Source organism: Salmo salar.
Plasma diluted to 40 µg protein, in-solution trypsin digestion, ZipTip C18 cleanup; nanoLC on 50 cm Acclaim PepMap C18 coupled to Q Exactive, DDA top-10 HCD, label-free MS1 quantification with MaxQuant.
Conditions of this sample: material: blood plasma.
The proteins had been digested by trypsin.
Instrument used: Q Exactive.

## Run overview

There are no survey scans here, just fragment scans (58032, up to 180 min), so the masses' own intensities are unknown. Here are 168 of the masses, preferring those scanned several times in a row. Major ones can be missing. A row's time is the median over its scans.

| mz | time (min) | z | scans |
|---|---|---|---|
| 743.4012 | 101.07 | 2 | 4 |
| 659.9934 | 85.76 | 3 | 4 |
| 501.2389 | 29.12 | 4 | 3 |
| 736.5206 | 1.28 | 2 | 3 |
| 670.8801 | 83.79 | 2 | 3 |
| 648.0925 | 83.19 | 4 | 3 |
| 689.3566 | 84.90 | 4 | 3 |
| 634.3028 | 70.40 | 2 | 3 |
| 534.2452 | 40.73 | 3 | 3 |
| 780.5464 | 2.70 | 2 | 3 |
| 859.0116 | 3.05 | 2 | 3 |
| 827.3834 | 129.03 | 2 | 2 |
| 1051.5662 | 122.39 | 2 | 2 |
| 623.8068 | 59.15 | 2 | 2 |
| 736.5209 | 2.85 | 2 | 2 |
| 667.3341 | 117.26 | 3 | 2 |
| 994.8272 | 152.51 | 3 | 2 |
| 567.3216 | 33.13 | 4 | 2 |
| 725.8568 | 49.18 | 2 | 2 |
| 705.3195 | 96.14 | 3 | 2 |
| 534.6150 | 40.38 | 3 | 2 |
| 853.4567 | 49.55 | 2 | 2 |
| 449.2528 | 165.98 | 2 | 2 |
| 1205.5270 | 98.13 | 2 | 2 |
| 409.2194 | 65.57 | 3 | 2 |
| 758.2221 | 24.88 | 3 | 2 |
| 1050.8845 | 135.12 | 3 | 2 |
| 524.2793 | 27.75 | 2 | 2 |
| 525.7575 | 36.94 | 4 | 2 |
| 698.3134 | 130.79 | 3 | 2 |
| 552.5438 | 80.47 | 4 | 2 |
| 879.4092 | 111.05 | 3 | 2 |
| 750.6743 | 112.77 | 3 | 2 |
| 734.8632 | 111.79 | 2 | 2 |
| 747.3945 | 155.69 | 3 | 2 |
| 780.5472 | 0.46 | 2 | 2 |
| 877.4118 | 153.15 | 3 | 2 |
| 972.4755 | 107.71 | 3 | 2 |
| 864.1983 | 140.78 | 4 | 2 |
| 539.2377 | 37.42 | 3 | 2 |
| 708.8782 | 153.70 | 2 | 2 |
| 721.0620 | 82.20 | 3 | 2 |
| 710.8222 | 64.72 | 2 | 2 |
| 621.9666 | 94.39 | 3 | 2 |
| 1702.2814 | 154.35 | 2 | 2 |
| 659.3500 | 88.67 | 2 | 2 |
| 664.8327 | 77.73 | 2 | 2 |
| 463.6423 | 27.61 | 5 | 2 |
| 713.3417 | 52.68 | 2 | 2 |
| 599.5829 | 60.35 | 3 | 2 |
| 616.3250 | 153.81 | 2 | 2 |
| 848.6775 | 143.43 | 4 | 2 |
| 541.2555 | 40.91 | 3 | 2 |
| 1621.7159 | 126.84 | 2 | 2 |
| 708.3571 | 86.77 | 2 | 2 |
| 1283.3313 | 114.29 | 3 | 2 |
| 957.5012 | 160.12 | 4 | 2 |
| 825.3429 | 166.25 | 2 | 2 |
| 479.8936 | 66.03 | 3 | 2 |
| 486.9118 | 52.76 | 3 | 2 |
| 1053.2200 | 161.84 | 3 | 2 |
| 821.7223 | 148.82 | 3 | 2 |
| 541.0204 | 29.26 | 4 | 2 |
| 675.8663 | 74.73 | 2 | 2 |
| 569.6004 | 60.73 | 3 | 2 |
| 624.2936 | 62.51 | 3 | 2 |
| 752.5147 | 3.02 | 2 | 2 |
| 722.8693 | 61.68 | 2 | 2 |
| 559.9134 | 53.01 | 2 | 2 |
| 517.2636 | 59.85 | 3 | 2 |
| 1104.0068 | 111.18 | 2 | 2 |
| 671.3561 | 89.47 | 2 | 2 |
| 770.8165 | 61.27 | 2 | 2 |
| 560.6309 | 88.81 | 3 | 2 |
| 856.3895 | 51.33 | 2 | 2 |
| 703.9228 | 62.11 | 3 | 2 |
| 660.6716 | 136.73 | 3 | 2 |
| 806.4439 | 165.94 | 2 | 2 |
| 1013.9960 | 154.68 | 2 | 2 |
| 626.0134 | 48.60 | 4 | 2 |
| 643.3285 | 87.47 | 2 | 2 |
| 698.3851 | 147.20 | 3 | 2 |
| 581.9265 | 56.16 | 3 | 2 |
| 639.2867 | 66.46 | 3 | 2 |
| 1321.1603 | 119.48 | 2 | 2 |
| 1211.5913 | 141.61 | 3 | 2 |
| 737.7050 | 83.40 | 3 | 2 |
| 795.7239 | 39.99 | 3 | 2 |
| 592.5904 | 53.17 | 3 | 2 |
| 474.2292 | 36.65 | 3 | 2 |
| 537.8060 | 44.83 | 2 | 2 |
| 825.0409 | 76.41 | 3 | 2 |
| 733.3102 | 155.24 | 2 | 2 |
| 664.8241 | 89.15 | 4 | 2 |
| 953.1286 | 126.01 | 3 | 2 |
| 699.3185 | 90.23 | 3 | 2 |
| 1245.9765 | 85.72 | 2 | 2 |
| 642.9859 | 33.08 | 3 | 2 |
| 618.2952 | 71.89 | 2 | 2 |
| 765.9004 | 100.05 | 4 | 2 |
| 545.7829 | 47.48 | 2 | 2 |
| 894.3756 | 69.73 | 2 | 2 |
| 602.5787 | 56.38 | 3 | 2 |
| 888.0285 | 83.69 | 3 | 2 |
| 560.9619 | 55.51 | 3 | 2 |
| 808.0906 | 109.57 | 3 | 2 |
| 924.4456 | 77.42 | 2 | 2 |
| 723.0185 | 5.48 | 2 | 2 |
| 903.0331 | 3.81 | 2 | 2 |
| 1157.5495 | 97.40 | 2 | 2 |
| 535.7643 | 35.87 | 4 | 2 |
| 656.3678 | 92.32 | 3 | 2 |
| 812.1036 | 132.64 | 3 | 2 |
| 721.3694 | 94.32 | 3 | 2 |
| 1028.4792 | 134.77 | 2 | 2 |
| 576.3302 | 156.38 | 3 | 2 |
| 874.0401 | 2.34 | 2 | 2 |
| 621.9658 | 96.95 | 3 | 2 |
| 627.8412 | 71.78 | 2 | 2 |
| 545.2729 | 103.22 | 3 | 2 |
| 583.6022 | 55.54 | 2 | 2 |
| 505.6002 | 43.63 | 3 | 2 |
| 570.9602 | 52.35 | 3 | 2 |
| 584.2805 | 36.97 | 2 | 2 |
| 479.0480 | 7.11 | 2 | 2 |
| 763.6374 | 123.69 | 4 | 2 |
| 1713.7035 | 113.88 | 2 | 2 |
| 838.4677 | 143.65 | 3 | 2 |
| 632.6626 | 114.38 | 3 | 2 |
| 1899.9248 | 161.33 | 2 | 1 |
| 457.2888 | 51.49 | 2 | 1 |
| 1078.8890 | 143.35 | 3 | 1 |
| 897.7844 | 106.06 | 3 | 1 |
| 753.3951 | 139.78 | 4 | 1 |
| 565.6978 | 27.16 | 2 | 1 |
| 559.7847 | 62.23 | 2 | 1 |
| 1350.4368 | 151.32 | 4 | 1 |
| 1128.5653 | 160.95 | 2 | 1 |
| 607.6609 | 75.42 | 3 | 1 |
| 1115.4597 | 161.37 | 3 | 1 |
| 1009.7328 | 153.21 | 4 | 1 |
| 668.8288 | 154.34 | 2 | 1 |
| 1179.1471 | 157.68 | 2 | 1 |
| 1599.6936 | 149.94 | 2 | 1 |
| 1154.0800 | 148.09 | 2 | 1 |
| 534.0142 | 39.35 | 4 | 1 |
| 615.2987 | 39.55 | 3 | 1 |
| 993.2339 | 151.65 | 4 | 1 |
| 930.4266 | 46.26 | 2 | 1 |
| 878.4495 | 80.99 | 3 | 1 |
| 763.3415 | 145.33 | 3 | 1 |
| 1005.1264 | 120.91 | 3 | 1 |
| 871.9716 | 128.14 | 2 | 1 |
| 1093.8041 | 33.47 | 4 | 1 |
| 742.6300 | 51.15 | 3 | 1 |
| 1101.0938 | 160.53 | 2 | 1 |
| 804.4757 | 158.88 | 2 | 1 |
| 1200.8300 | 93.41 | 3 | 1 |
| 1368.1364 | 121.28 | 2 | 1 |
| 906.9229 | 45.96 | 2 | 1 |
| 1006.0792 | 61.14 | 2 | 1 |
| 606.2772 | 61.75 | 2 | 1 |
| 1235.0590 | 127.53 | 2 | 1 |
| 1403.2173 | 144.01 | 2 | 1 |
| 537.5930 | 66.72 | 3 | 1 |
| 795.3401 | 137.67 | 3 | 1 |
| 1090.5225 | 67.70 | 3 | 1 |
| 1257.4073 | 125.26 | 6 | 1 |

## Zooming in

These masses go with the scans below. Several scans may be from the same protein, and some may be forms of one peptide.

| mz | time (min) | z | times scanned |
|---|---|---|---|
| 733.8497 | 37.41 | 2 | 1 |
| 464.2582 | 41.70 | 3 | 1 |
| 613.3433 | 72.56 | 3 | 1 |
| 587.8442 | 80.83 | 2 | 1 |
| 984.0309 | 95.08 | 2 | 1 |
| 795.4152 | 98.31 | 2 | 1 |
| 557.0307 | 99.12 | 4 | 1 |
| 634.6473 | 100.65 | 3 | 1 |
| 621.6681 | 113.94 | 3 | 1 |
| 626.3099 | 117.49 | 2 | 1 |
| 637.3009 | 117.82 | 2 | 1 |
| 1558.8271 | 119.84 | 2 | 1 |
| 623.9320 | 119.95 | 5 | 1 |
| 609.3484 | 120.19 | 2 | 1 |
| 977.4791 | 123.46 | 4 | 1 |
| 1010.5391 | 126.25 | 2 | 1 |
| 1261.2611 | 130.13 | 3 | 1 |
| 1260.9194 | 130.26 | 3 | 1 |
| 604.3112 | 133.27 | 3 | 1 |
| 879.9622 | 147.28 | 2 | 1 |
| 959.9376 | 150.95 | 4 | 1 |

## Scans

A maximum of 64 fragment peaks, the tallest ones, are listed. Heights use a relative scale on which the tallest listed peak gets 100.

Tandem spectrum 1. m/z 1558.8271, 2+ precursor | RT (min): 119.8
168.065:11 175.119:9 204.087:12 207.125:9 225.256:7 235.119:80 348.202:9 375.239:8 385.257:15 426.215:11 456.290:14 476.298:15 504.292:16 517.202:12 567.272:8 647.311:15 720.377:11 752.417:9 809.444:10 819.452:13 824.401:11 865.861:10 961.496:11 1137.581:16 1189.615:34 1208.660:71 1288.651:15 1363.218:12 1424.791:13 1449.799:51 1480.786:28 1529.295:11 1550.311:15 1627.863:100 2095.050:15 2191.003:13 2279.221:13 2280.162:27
Identified fragments:
- 1208.66: y11
- 1449.80: y13
- 1189.62: y22++
- 504.29: b5
- 476.30: a5
- 2095.05: y19
- 385.26: y3
- 456.29: y4
- 819.45: b8-H2O
- 1363.22: y25++
- 720.38: b7-H2O
- 809.44: y7-H2O
- 175.12: y1
- 348.20: int(PHL)
Assignment: GVPHLFSVALSDNTLDQLPANVFSHAPLR as its M+1 isotope (90%)
Protein: Leucine-rich alpha-2-glycoprotein isoform X1 (LOC106571173, A0A1S3M888)

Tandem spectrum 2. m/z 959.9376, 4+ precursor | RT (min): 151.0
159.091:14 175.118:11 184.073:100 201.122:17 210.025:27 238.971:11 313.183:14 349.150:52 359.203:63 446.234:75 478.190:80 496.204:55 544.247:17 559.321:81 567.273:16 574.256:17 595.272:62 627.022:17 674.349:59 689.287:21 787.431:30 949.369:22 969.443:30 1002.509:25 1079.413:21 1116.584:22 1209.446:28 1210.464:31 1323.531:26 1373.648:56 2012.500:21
Identified fragments:
- 559.32: y5
- 446.23: y4
- 359.20: y3
- 674.35: y6
- 1373.65: y12
- 787.43: y7
- 1002.51: y9
- 1116.58: y10
- 201.12: a2
- 159.09: Imm-W
- 175.12: y1
Assignment: DLGWDNWVIYPESFTYVQC[Carbamidomethyl]SPC[Carbamidomethyl]NSQLDLSPSR as its M+3 isotope (80%) / DLGWDN[Deamidated]WVIYPESFTYVQC[Carbamidomethyl]SPC[Carbamidomethyl]NSQLDLSPSR as its M+2 isotope (5%)
Deamidation and a 13C precursor both add about 1 Da.
Protein: Dorsalin-1 (LOC106568506, A0A1S3LUZ4)

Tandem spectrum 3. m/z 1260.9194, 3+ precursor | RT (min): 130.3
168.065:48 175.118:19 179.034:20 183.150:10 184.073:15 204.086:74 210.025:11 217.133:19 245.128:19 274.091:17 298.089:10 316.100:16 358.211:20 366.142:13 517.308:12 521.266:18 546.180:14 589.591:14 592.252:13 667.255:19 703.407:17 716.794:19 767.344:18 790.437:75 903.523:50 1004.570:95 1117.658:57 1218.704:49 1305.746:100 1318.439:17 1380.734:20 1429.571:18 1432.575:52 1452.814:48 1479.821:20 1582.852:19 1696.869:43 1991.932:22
Identified fragments:
- 1305.75: y12
- 1004.57: y9
- 790.44: y7
- 1117.66: y10
- 1432.58: b12
- 903.52: y8
- 1218.70: y11
- 1452.81: y13
- 1696.87: y15
- 358.21: int(PFL)
- 217.13: int(PF-CO)
- 716.79: b12++
- 175.12: y1
- 667.26: b11++
- 245.13: int(PF)
- 767.34: int(PFLYMD)
- 703.41: y6
- 546.18: int(PC[Carbamidomethyl]C[Carbamidomethyl]Q)
- 517.31: y4
Assignment: MPC[Carbamidomethyl]C[Carbamidomethyl]QTTSTEHVPFLYMDEFSTLTISSVQLTR as its M+1 isotope (90%)
Protein: Dorsalin-1 (LOC106568506, A0A1S3LUZ4)

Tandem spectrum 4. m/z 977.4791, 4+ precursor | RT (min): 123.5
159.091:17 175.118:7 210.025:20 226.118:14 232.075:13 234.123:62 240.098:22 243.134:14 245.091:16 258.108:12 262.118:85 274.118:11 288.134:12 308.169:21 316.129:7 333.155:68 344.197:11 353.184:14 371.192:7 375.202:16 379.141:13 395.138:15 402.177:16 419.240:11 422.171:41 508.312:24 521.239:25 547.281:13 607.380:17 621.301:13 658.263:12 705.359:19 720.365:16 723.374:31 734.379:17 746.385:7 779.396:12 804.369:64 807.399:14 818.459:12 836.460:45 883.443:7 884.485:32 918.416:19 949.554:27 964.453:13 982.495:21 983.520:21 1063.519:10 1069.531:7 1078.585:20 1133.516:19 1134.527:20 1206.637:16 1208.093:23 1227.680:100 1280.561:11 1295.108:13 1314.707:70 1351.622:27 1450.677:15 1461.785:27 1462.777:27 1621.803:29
Identified fragments:
- 804.37: y6
- 836.46: b8
- 422.17: y3
- 723.37: b7
- 1351.62: y11
- 949.55: b9
- 521.24: y4
- 308.17: b3
- 1134.53: y9 iso1
- 1078.59: b10
- 918.42: y7
- 1133.52: y9
- 705.36: b7-H2O
- 159.09: Imm-W
- 1206.64: b11
- 1450.68: y12
- 353.18: b7-H2O++
- 658.26: int(PWVC[Carbamidomethyl]D)
- 818.46: b8-H2O
- 1280.56: y10
- 371.19: int(LEQ)
Assignment: LGHISNTLLEQLSSPQTSNHLWVAFSQNPWVC[Carbamidomethyl]DK (90%)
Protein: Leucine-rich alpha-2-glycoprotein isoform X1 (LOC106571173, A0A1S3M888)

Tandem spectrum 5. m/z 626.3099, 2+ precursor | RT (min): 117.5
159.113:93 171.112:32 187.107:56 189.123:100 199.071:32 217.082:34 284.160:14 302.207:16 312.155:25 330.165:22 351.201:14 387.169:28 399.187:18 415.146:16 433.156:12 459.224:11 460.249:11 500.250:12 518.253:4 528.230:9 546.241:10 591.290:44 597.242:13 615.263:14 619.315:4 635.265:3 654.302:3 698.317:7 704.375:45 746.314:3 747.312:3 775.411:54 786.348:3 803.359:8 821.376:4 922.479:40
Identified fragments:
- 189.12: y2
- 159.11: a2
- 187.11: b2
- 171.11: y2-H2O
- 387.17: b4-H2O
- 312.16: int(LTD-H2O)
- 330.17: int(LTD)
- 302.21: y3
- 500.25: b5-H2O
- 433.16: int(TDSE)
- 803.36: b8-H2O
- 619.32: b6
- 821.38: b8
Assignment: SVMSLTDSELGL (90%)
Protein: Leucine-rich alpha-2-glycoprotein isoform X1 (LOC106571173, A0A1S3M888)

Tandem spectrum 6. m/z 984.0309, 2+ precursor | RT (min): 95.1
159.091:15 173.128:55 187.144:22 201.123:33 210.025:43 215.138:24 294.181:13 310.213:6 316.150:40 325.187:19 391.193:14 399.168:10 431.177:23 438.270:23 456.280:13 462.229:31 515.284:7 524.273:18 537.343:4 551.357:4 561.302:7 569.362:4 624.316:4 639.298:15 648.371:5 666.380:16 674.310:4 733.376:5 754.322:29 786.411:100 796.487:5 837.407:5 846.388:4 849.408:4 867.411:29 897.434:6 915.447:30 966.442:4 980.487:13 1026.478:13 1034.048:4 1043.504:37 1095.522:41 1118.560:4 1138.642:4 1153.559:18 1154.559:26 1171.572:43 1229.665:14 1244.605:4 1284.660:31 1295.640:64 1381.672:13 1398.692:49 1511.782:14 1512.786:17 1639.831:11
Identified fragments:
- 786.41: y7
- 1398.69: y12
- 1171.57: y10
- 1043.50: y9
- 1284.66: y11
- 462.23: y4
- 915.45: y8
- 1154.56: y10-NH3
- 215.14: b2
- 438.27: b5-H2O
- 187.14: a2
- 325.19: int(PQV)
- 1153.56: y10-H2O
- 1512.79: y13 iso1
- 666.38: b7-NH3
- 1511.78: y13
- 391.19: y3
- 1026.48: y9-NH3
- 1381.67: y12-NH3
- 456.28: b5
- 1639.83: y15
- 561.30: y5
- 310.21: b3-H2O
- 897.43: y8-H2O
- 796.49: b8
- 551.36: b6-H2O
- 569.36: b6
Assignment: TLLGALNLQQEPQVATDR (99%)
Protein: Dorsalin-1 (LOC106568506, A0A1S3LUZ4)

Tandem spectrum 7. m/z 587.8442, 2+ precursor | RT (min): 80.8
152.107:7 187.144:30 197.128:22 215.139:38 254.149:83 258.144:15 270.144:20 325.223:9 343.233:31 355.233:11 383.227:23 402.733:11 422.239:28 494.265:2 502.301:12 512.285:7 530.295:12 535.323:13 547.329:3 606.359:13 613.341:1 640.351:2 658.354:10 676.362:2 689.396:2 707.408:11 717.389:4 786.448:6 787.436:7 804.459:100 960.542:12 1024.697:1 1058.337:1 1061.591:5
Identified fragments:
- 804.46: y7
- 254.15: b3-H2O
- 215.14: b2
- 187.14: a2
- 422.24: y3
- 383.23: int(PTAL)
- 197.13: b2-H2O
- 270.14: int(PTA)
- 258.14: y2-NH3
- 606.36: y5
- 535.32: y4
- 960.54: y9
- 530.30: int(PTALF)
- 402.73: y7++
- 707.41: y6
- 658.35: int(PTALFQ)
- 787.44: y7-NH3
- 786.45: y7-H2O
- 1061.59: y10
- 689.40: y6-H2O
Assignment: LTGVPTALFQK (99%)
Protein: Leucine-rich alpha-2-glycoprotein isoform X1 (LOC106571173, A0A1S3M888)

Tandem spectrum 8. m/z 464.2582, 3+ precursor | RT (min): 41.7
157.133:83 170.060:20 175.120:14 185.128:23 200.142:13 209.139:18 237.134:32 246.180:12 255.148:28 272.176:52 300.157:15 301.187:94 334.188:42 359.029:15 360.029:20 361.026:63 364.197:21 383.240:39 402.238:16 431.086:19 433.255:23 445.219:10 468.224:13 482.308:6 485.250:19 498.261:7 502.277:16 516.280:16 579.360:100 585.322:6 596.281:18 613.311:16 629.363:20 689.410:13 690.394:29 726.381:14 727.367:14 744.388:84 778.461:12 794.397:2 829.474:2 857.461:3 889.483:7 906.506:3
Identified fragments:
- 579.36: y5
- 272.18: a2
- 334.19: int(PVH)
- 383.24: y3
- 690.39: y6-NH3
- 433.26: int(PVHV)
- 485.25: b4
- 596.28: b5-NH3
- 613.31: b5
- 468.22: b4-NH3
- 246.18: y2
- 778.46: y7
- 889.48: y8-NH3
- 482.31: y4
- 906.51: y8
- 794.40: b7-H2O
Assignment: WIGQQAQPVHVK (99%)
Protein: a variant or close relative of Phosphatidylcholine-sterol acyltransferase (lcat, A0A1S3KMB6)
Looks chimeric with: ALDLNTPGK (2+), giving b2 185.13, b3 300.16, y3 301.19, y4 402.24, y5 516.28, y6 629.36, y7 744.39

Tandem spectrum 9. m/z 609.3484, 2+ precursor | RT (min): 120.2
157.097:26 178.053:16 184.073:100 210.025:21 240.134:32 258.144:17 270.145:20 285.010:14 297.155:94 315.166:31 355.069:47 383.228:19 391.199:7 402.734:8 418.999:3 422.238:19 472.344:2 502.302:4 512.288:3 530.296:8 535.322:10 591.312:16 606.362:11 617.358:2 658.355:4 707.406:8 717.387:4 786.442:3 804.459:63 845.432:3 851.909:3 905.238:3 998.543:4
Compared with scan 7, the neutral mass is about 43.01 Da heavier. The peaks in common include scan 7's y3, y4, y5, y6, y7 and y7++. Shifted by that mass: scan 7's b2 to 258.14.
Identified fragments:
- 297.16: b3-H2O
- 804.46: y7
- 240.13: b2-H2O
- 315.17: b3
- 157.10: b1
- 270.15: int(PTA)
- 422.24: y3
- 383.23: int(PTAL)
- 258.14: b2
- 606.36: y5
- 535.32: y4
- 707.41: y6
- 402.73: y7++
- 530.30: int(PTALF)
- 658.36: int(PTALFQ)
- 786.44: y7-H2O
Assignment: [Carbamyl]-LTGVPTALFQK (90%)
Protein: Leucine-rich alpha-2-glycoprotein isoform X1 (LOC106571173, A0A1S3M888)

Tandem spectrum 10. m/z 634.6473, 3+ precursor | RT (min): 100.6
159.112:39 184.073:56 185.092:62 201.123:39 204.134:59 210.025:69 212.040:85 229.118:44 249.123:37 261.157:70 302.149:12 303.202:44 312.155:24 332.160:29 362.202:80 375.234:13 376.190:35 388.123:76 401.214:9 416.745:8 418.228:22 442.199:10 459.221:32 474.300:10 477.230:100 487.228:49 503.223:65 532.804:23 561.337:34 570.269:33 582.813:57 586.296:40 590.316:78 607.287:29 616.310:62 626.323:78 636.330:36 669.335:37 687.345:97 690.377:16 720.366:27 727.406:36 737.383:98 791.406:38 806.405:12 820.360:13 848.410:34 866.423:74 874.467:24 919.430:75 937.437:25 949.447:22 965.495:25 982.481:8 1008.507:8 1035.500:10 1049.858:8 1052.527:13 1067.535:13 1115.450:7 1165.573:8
Identified fragments:
- 477.23: y4
- 737.38: y6
- 687.35: b7
- 362.20: y3
- 590.32: y5
- 919.43: b9-H2O
- 866.42: y7
- 261.16: y2
- 487.23: int(PGFGQ)
- 586.30: b6
- 669.34: b7-H2O
- 848.41: y7-H2O
- 459.22: y4-H2O
- 720.37: y6-NH3
- 937.44: b9
- 965.50: y8
- 1052.53: y9
- 302.15: int(PGF)
- 1035.50: y9-NH3
- 401.21: b4
- 1165.57: b11
Assignment: VPGFGQTYSVEFLDTNK (98%)
Protein: Phosphatidylcholine-sterol acyltransferase (lcat, A0A1S3KMB6)

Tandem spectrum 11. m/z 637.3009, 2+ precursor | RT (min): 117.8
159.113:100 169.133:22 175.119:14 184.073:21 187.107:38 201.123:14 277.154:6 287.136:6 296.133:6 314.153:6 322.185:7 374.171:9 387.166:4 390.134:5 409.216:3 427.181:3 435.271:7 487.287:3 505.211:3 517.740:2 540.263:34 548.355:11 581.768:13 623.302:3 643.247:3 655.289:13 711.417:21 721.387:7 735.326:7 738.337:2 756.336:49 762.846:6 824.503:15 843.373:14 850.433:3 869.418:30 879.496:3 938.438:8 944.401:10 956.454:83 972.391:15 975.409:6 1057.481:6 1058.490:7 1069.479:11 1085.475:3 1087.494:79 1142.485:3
Identified fragments:
- 159.11: a2
- 956.45: y9
- 1087.49: y10
- 756.34: y7
- 187.11: b2
- 540.26: y5
- 869.42: y8
- 972.39: b9
- 201.12: int(SL)
- 655.29: y6
- 1069.48: y10-H2O
- 944.40: a9
- 938.44: y9-H2O
- 1058.49: a10 iso1
- 1057.48: a10
- 387.17: b4-H2O
- 1085.48: b10
Assignment: SVMSLTDSELGL plus a sodium ion in place of a proton (+21.982 Da), site not determined (90%)
Protein: Leucine-rich alpha-2-glycoprotein isoform X1 (LOC106571173, A0A1S3M888)

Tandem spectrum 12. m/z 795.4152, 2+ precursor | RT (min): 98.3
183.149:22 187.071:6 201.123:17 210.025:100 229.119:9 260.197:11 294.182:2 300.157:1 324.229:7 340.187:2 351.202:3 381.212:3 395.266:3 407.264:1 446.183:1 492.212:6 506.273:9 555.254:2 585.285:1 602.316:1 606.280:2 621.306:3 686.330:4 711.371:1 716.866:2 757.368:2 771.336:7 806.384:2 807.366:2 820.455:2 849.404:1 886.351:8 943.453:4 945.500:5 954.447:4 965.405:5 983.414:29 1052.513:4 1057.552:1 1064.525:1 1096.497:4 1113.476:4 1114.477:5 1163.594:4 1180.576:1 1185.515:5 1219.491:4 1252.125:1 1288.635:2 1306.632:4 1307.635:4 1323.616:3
Identified fragments: no ion series assigned
Assignment: unassigned

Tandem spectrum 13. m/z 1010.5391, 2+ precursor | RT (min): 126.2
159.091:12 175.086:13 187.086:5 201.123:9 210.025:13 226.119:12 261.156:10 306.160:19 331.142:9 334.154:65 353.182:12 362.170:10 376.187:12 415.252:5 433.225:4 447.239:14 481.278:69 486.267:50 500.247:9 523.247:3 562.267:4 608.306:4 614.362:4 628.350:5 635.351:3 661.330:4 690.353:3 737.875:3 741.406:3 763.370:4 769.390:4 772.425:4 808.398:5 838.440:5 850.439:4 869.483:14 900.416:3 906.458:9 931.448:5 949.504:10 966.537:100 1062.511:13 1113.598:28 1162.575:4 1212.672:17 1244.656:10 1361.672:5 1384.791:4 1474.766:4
Identified fragments:
- 966.54: y9
- 481.28: int(PPSAK)
- 334.15: b2
- 486.27: y4
- 1113.60: y10
- 306.16: a2
- 1212.67: y11
- 869.48: y8
- 447.24: b3
- 226.12: int(PQ)
- 159.09: Imm-W
- 353.18: int(PPSA)
- 376.19: int(LFD)
- 261.16: y2
- 362.17: int(FDV)
- 949.50: y9-NH3
- 808.40: b6
- 614.36: y5
- 562.27: int(WLFD)
- 772.43: y7
Assignment: FWLFDVVFPPSAKPQNK (99%)
Protein: Phosphatidylcholine-sterol acyltransferase (lcat, A0A1S3KMB6)

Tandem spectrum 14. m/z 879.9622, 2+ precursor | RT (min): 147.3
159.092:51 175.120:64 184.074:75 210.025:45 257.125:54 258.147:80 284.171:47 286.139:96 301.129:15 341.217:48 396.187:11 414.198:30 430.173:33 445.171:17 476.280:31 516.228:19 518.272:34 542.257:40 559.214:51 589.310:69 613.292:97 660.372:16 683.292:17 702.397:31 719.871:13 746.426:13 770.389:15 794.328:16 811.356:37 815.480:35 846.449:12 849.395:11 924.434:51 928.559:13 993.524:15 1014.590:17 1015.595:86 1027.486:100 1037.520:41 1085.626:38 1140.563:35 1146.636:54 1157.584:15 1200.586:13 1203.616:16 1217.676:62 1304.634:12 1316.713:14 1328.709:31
Identified fragments:
- 613.29: b6
- 286.14: b3
- 1015.60: y9
- 258.15: a3
- 589.31: y5
- 1217.68: y11
- 1146.64: y10
- 257.13: int(QQ)
- 284.17: y2
- 542.26: b5
- 815.48: y7
- 518.27: y4
- 702.40: y6
- 414.20: b4
- 928.56: y8
- 396.19: b4-H2O
Assignment: [Acetyl]-SGVQQAMSLLIASFHK (99%)
Protein: Protein S100 (S10I, B5X7A4)

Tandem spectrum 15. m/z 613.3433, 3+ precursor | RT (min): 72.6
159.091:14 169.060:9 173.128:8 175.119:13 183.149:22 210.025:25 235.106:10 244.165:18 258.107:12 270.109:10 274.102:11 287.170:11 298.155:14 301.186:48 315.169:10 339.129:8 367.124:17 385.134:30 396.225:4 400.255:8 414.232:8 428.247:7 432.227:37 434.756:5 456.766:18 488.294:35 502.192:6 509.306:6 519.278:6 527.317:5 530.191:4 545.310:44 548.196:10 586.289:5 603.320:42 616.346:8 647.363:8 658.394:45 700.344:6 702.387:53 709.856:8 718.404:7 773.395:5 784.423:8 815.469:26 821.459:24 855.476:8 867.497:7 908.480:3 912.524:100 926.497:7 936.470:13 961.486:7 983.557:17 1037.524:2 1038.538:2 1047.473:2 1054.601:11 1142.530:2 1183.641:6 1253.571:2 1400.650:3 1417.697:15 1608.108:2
Identified fragments:
- 912.52: b8
- 702.39: b6
- 815.47: b7
- 456.77: b8++
- 983.56: b9
- 175.12: y1
- 647.36: b11++
- 855.48: y7
- 428.25: y7++
- 926.50: y8
Assignment: ELRTTTLPAFYLSAVR (85%)
Protein: Ig-like domain-containing protein (LOC106612809, A0A1S3SZM6)

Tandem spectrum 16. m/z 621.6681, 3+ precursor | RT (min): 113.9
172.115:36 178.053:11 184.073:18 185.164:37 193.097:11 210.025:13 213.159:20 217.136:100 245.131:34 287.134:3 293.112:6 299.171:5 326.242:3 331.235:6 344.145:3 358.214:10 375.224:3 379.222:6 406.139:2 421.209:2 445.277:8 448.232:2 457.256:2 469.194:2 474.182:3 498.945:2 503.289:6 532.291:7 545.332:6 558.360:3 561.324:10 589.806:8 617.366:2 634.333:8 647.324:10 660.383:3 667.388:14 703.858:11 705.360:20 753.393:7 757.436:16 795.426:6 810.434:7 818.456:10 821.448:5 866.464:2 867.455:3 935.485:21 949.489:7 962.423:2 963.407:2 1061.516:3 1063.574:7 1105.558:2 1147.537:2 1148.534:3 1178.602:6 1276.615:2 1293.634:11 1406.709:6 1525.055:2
Identified fragments:
- 217.14: a2
- 185.16: int(LV-CO)
- 245.13: b2
- 935.49: y8
- 213.16: int(LV)
- 667.39: b6-H2O
- 703.86: y12++
- 1293.63: y11
- 647.32: y11++
- 358.21: b3
- 445.28: y4
- 589.81: y10++
- 753.39: y13++
- 532.29: y9++
- 1063.57: y9
- 331.24: y3
- 1406.71: y12
- 1178.60: y10
- 299.17: int(LNA)
- 344.15: int(IDD)
- 558.36: y5
- 474.18: int(DDKD)
- 326.24: int(ILV)
- 1276.62: y11-NH3
- 866.46: y15++
Assignment: MILVIDDKDDFLNALK (99%)
Protein: Thioredoxin (THIO, B9EPZ9)

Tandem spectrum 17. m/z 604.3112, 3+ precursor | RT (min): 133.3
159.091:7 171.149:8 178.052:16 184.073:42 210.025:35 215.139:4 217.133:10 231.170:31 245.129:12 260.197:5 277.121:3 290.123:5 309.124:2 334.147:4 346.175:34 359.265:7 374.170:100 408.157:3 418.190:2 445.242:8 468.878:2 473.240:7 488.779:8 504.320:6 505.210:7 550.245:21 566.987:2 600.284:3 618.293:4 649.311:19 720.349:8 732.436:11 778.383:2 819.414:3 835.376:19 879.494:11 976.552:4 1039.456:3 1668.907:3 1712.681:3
Identified fragments: no ion series assigned
Assignment: no peptide assigned

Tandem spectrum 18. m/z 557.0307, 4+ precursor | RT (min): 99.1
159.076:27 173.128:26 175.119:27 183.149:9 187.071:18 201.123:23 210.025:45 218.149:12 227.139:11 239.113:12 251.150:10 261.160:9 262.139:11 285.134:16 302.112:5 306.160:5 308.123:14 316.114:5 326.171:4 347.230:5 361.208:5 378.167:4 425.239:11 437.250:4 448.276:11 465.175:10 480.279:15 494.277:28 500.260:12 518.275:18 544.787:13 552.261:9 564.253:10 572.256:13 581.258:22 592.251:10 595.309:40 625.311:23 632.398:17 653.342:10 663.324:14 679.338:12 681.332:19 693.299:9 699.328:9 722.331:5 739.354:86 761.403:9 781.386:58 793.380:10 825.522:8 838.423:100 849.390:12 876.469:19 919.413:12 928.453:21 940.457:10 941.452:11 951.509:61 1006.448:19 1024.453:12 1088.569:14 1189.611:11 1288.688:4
Identified fragments:
- 838.42: y7
- 739.35: y6
- 951.51: y8
- 595.31: y10++
- 494.28: y4
- 175.12: y1
- 173.13: a2
- 625.31: y5
- 201.12: b2
- 285.13: int(FH)
- 1088.57: y9
- 308.12: int(SGY)
- 544.79: y9++
- 919.41: b8-H2O
- 239.11: int(HT)
- 1189.61: y10
- 251.15: int(HL)
- 722.33: y6-NH3
- 1288.69: y11
- 437.25: y3
Assignment: LSGYFHTMVTHLVNMGYVR (99%)
Protein: Phosphatidylcholine-sterol acyltransferase (lcat, A0A1S3KMB6)

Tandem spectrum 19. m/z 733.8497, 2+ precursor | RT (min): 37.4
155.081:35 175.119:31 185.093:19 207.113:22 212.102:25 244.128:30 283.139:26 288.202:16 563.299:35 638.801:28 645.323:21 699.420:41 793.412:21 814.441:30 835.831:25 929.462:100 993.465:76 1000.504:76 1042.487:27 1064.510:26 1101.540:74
Identified fragments: no ion series assigned
Assignment: none found

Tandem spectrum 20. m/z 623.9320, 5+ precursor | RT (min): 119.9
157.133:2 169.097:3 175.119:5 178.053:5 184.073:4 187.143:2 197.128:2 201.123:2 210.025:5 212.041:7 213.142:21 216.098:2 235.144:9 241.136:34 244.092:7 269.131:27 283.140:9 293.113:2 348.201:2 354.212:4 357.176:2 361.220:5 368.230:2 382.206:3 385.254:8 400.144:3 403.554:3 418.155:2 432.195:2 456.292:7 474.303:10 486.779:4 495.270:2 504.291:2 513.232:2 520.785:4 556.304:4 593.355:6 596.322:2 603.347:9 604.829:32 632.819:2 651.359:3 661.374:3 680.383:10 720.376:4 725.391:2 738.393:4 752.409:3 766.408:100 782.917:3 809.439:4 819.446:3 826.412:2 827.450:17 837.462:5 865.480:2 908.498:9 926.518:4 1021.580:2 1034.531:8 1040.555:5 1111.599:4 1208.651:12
Identified fragments:
- 604.83: y11++
- 827.45: y7
- 1208.65: y11
- 680.38: y6
- 283.14: int(PAN)
- 908.50: b9
- 385.25: y3
- 456.29: y4
- 593.36: y5
- 1040.56: y9
- 175.12: y1
- 837.46: b8
- 738.39: b7
- 926.52: y8
- 520.79: y9++
- 556.30: y10++
- 1111.60: y10
- 720.38: b7-H2O
- 809.44: y7-H2O
- 382.21: int(PANV)
- 782.92: y14++
- 661.37: y12++
- 403.55: y11+++
- 651.36: b6
- 819.45: b8-H2O
- 1021.58: b10
- 357.18: int(LDQ)
- 348.20: int(PHL)
- 418.16: int(SDNT)
- 596.32: y11-NH3++
- 495.27: int(PHLF)
- 504.29: b5
- 368.23: y3-NH3
Assignment: GVPHLFSVALSDNTLDQLPANVFSHAPLR (99%)
Protein: Leucine-rich alpha-2-glycoprotein isoform X1 (LOC106571173, A0A1S3M888)

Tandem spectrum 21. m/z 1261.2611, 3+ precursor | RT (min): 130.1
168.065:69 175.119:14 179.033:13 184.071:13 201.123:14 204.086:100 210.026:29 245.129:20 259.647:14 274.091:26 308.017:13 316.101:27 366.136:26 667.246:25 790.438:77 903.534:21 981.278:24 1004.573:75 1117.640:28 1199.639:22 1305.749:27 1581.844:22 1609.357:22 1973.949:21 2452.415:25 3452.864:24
Identified fragments:
- 790.44: y7
- 1004.57: y9
- 1117.64: y10
- 1305.75: y12
- 667.25: b11++
- 1581.84: y14
- 903.53: y8
- 1973.95: y17-NH3
- 175.12: y1
Assignment: MPC[Carbamidomethyl]C[Carbamidomethyl]QTTSTEHVPFLYMDEFSTLTISSVQLTR as its M+2 isotope (90%)
Protein: Dorsalin-1 (LOC106568506, A0A1S3LUZ4)

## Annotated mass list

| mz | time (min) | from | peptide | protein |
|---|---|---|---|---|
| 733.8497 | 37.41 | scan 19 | unassigned | - |
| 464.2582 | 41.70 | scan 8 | WIGQQAQPVHVK | a variant or close relative of lcat |
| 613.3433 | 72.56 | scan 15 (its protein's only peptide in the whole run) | ELRTTTLPAFYLSAVR | Ig-like domain-containing protein (A0A1S3SZM6) (rests on one peptide) |
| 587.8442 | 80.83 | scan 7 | LTGVPTALFQK | Leucine-rich alpha-2-glycoprotein isoform X1 (A0A1S3M888) |
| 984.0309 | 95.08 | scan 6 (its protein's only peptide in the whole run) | TLLGALNLQQEPQVATDR | Dorsalin-1 (A0A1S3LUZ4) (rests on one peptide) |
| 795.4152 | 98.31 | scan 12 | unassigned | - |
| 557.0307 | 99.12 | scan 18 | LSGYFHTMVTHLVNMGYVR | lcat |
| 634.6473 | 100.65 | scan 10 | VPGFGQTYSVEFLDTNK | lcat |
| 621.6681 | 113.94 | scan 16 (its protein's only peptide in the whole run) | MILVIDDKDDFLNALK | THIO (rests on one peptide) |
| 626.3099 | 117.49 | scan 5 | SVMSLTDSELGL | Leucine-rich alpha-2-glycoprotein isoform X1 (A0A1S3M888) |
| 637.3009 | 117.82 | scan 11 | SVMSLTDSELGL + a sodium ion in place of a proton (+21.982 Da) (site open) | Leucine-rich alpha-2-glycoprotein isoform X1 (A0A1S3M888) |
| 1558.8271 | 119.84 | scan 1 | GVPHLFSVALSDNTLDQLPANVFSHAPLR as its M+1 isotope | Leucine-rich alpha-2-glycoprotein isoform X1 (A0A1S3M888) |
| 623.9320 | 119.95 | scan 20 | GVPHLFSVALSDNTLDQLPANVFSHAPLR | Leucine-rich alpha-2-glycoprotein isoform X1 (A0A1S3M888) |
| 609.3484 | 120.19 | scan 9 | [Carbamyl]-LTGVPTALFQK | Leucine-rich alpha-2-glycoprotein isoform X1 (A0A1S3M888) |
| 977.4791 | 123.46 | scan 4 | LGHISNTLLEQLSSPQTSNHLWVAFSQNPWVC[Carbamidomethyl]DK | Leucine-rich alpha-2-glycoprotein isoform X1 (A0A1S3M888) |
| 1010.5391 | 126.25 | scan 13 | FWLFDVVFPPSAKPQNK | lcat |
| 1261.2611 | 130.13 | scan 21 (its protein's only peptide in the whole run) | MPC[Carbamidomethyl]C[Carbamidomethyl]QTTSTEHVPFLYMDEFSTLTISSVQLTR as its M+2 isotope | Dorsalin-1 (A0A1S3LUZ4) (rests on one peptide) |
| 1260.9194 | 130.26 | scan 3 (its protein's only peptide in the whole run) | MPC[Carbamidomethyl]C[Carbamidomethyl]QTTSTEHVPFLYMDEFSTLTISSVQLTR as its M+1 isotope | Dorsalin-1 (A0A1S3LUZ4) (rests on one peptide) |
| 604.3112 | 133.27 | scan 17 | unassigned | - |
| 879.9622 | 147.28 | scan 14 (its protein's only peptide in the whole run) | [Acetyl]-SGVQQAMSLLIASFHK | S10I (rests on one peptide) |
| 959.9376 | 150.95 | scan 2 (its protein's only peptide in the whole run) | DLGWDNWVIYPESFTYVQC[Carbamidomethyl]SPC[Carbamidomethyl]NSQLDLSPSR as its M+3 isotope (uncertain) | Dorsalin-1 (A0A1S3LUZ4) (rests on one peptide) |

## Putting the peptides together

- Scans 1, 4, 5, 7, 9, 11 and 20: 4 peptides of Leucine-rich alpha-2-glycoprotein isoform X1 (LOC106571173, A0A1S3M888). These scans cover residues 146-174, 207-217, 303-336 and 370-381 of its 381 residues.
- Scans 2, 3, 6 and 21: 3 peptides of Dorsalin-1 (LOC106568506, A0A1S3LUZ4). These scans cover residues 55-72, 125-156 and 173-204 of its 217 residues.
- Scans 8, 10, 13 and 18: 4 peptides of Phosphatidylcholine-sterol acyltransferase (lcat, A0A1S3KMB6) or of its close relatives.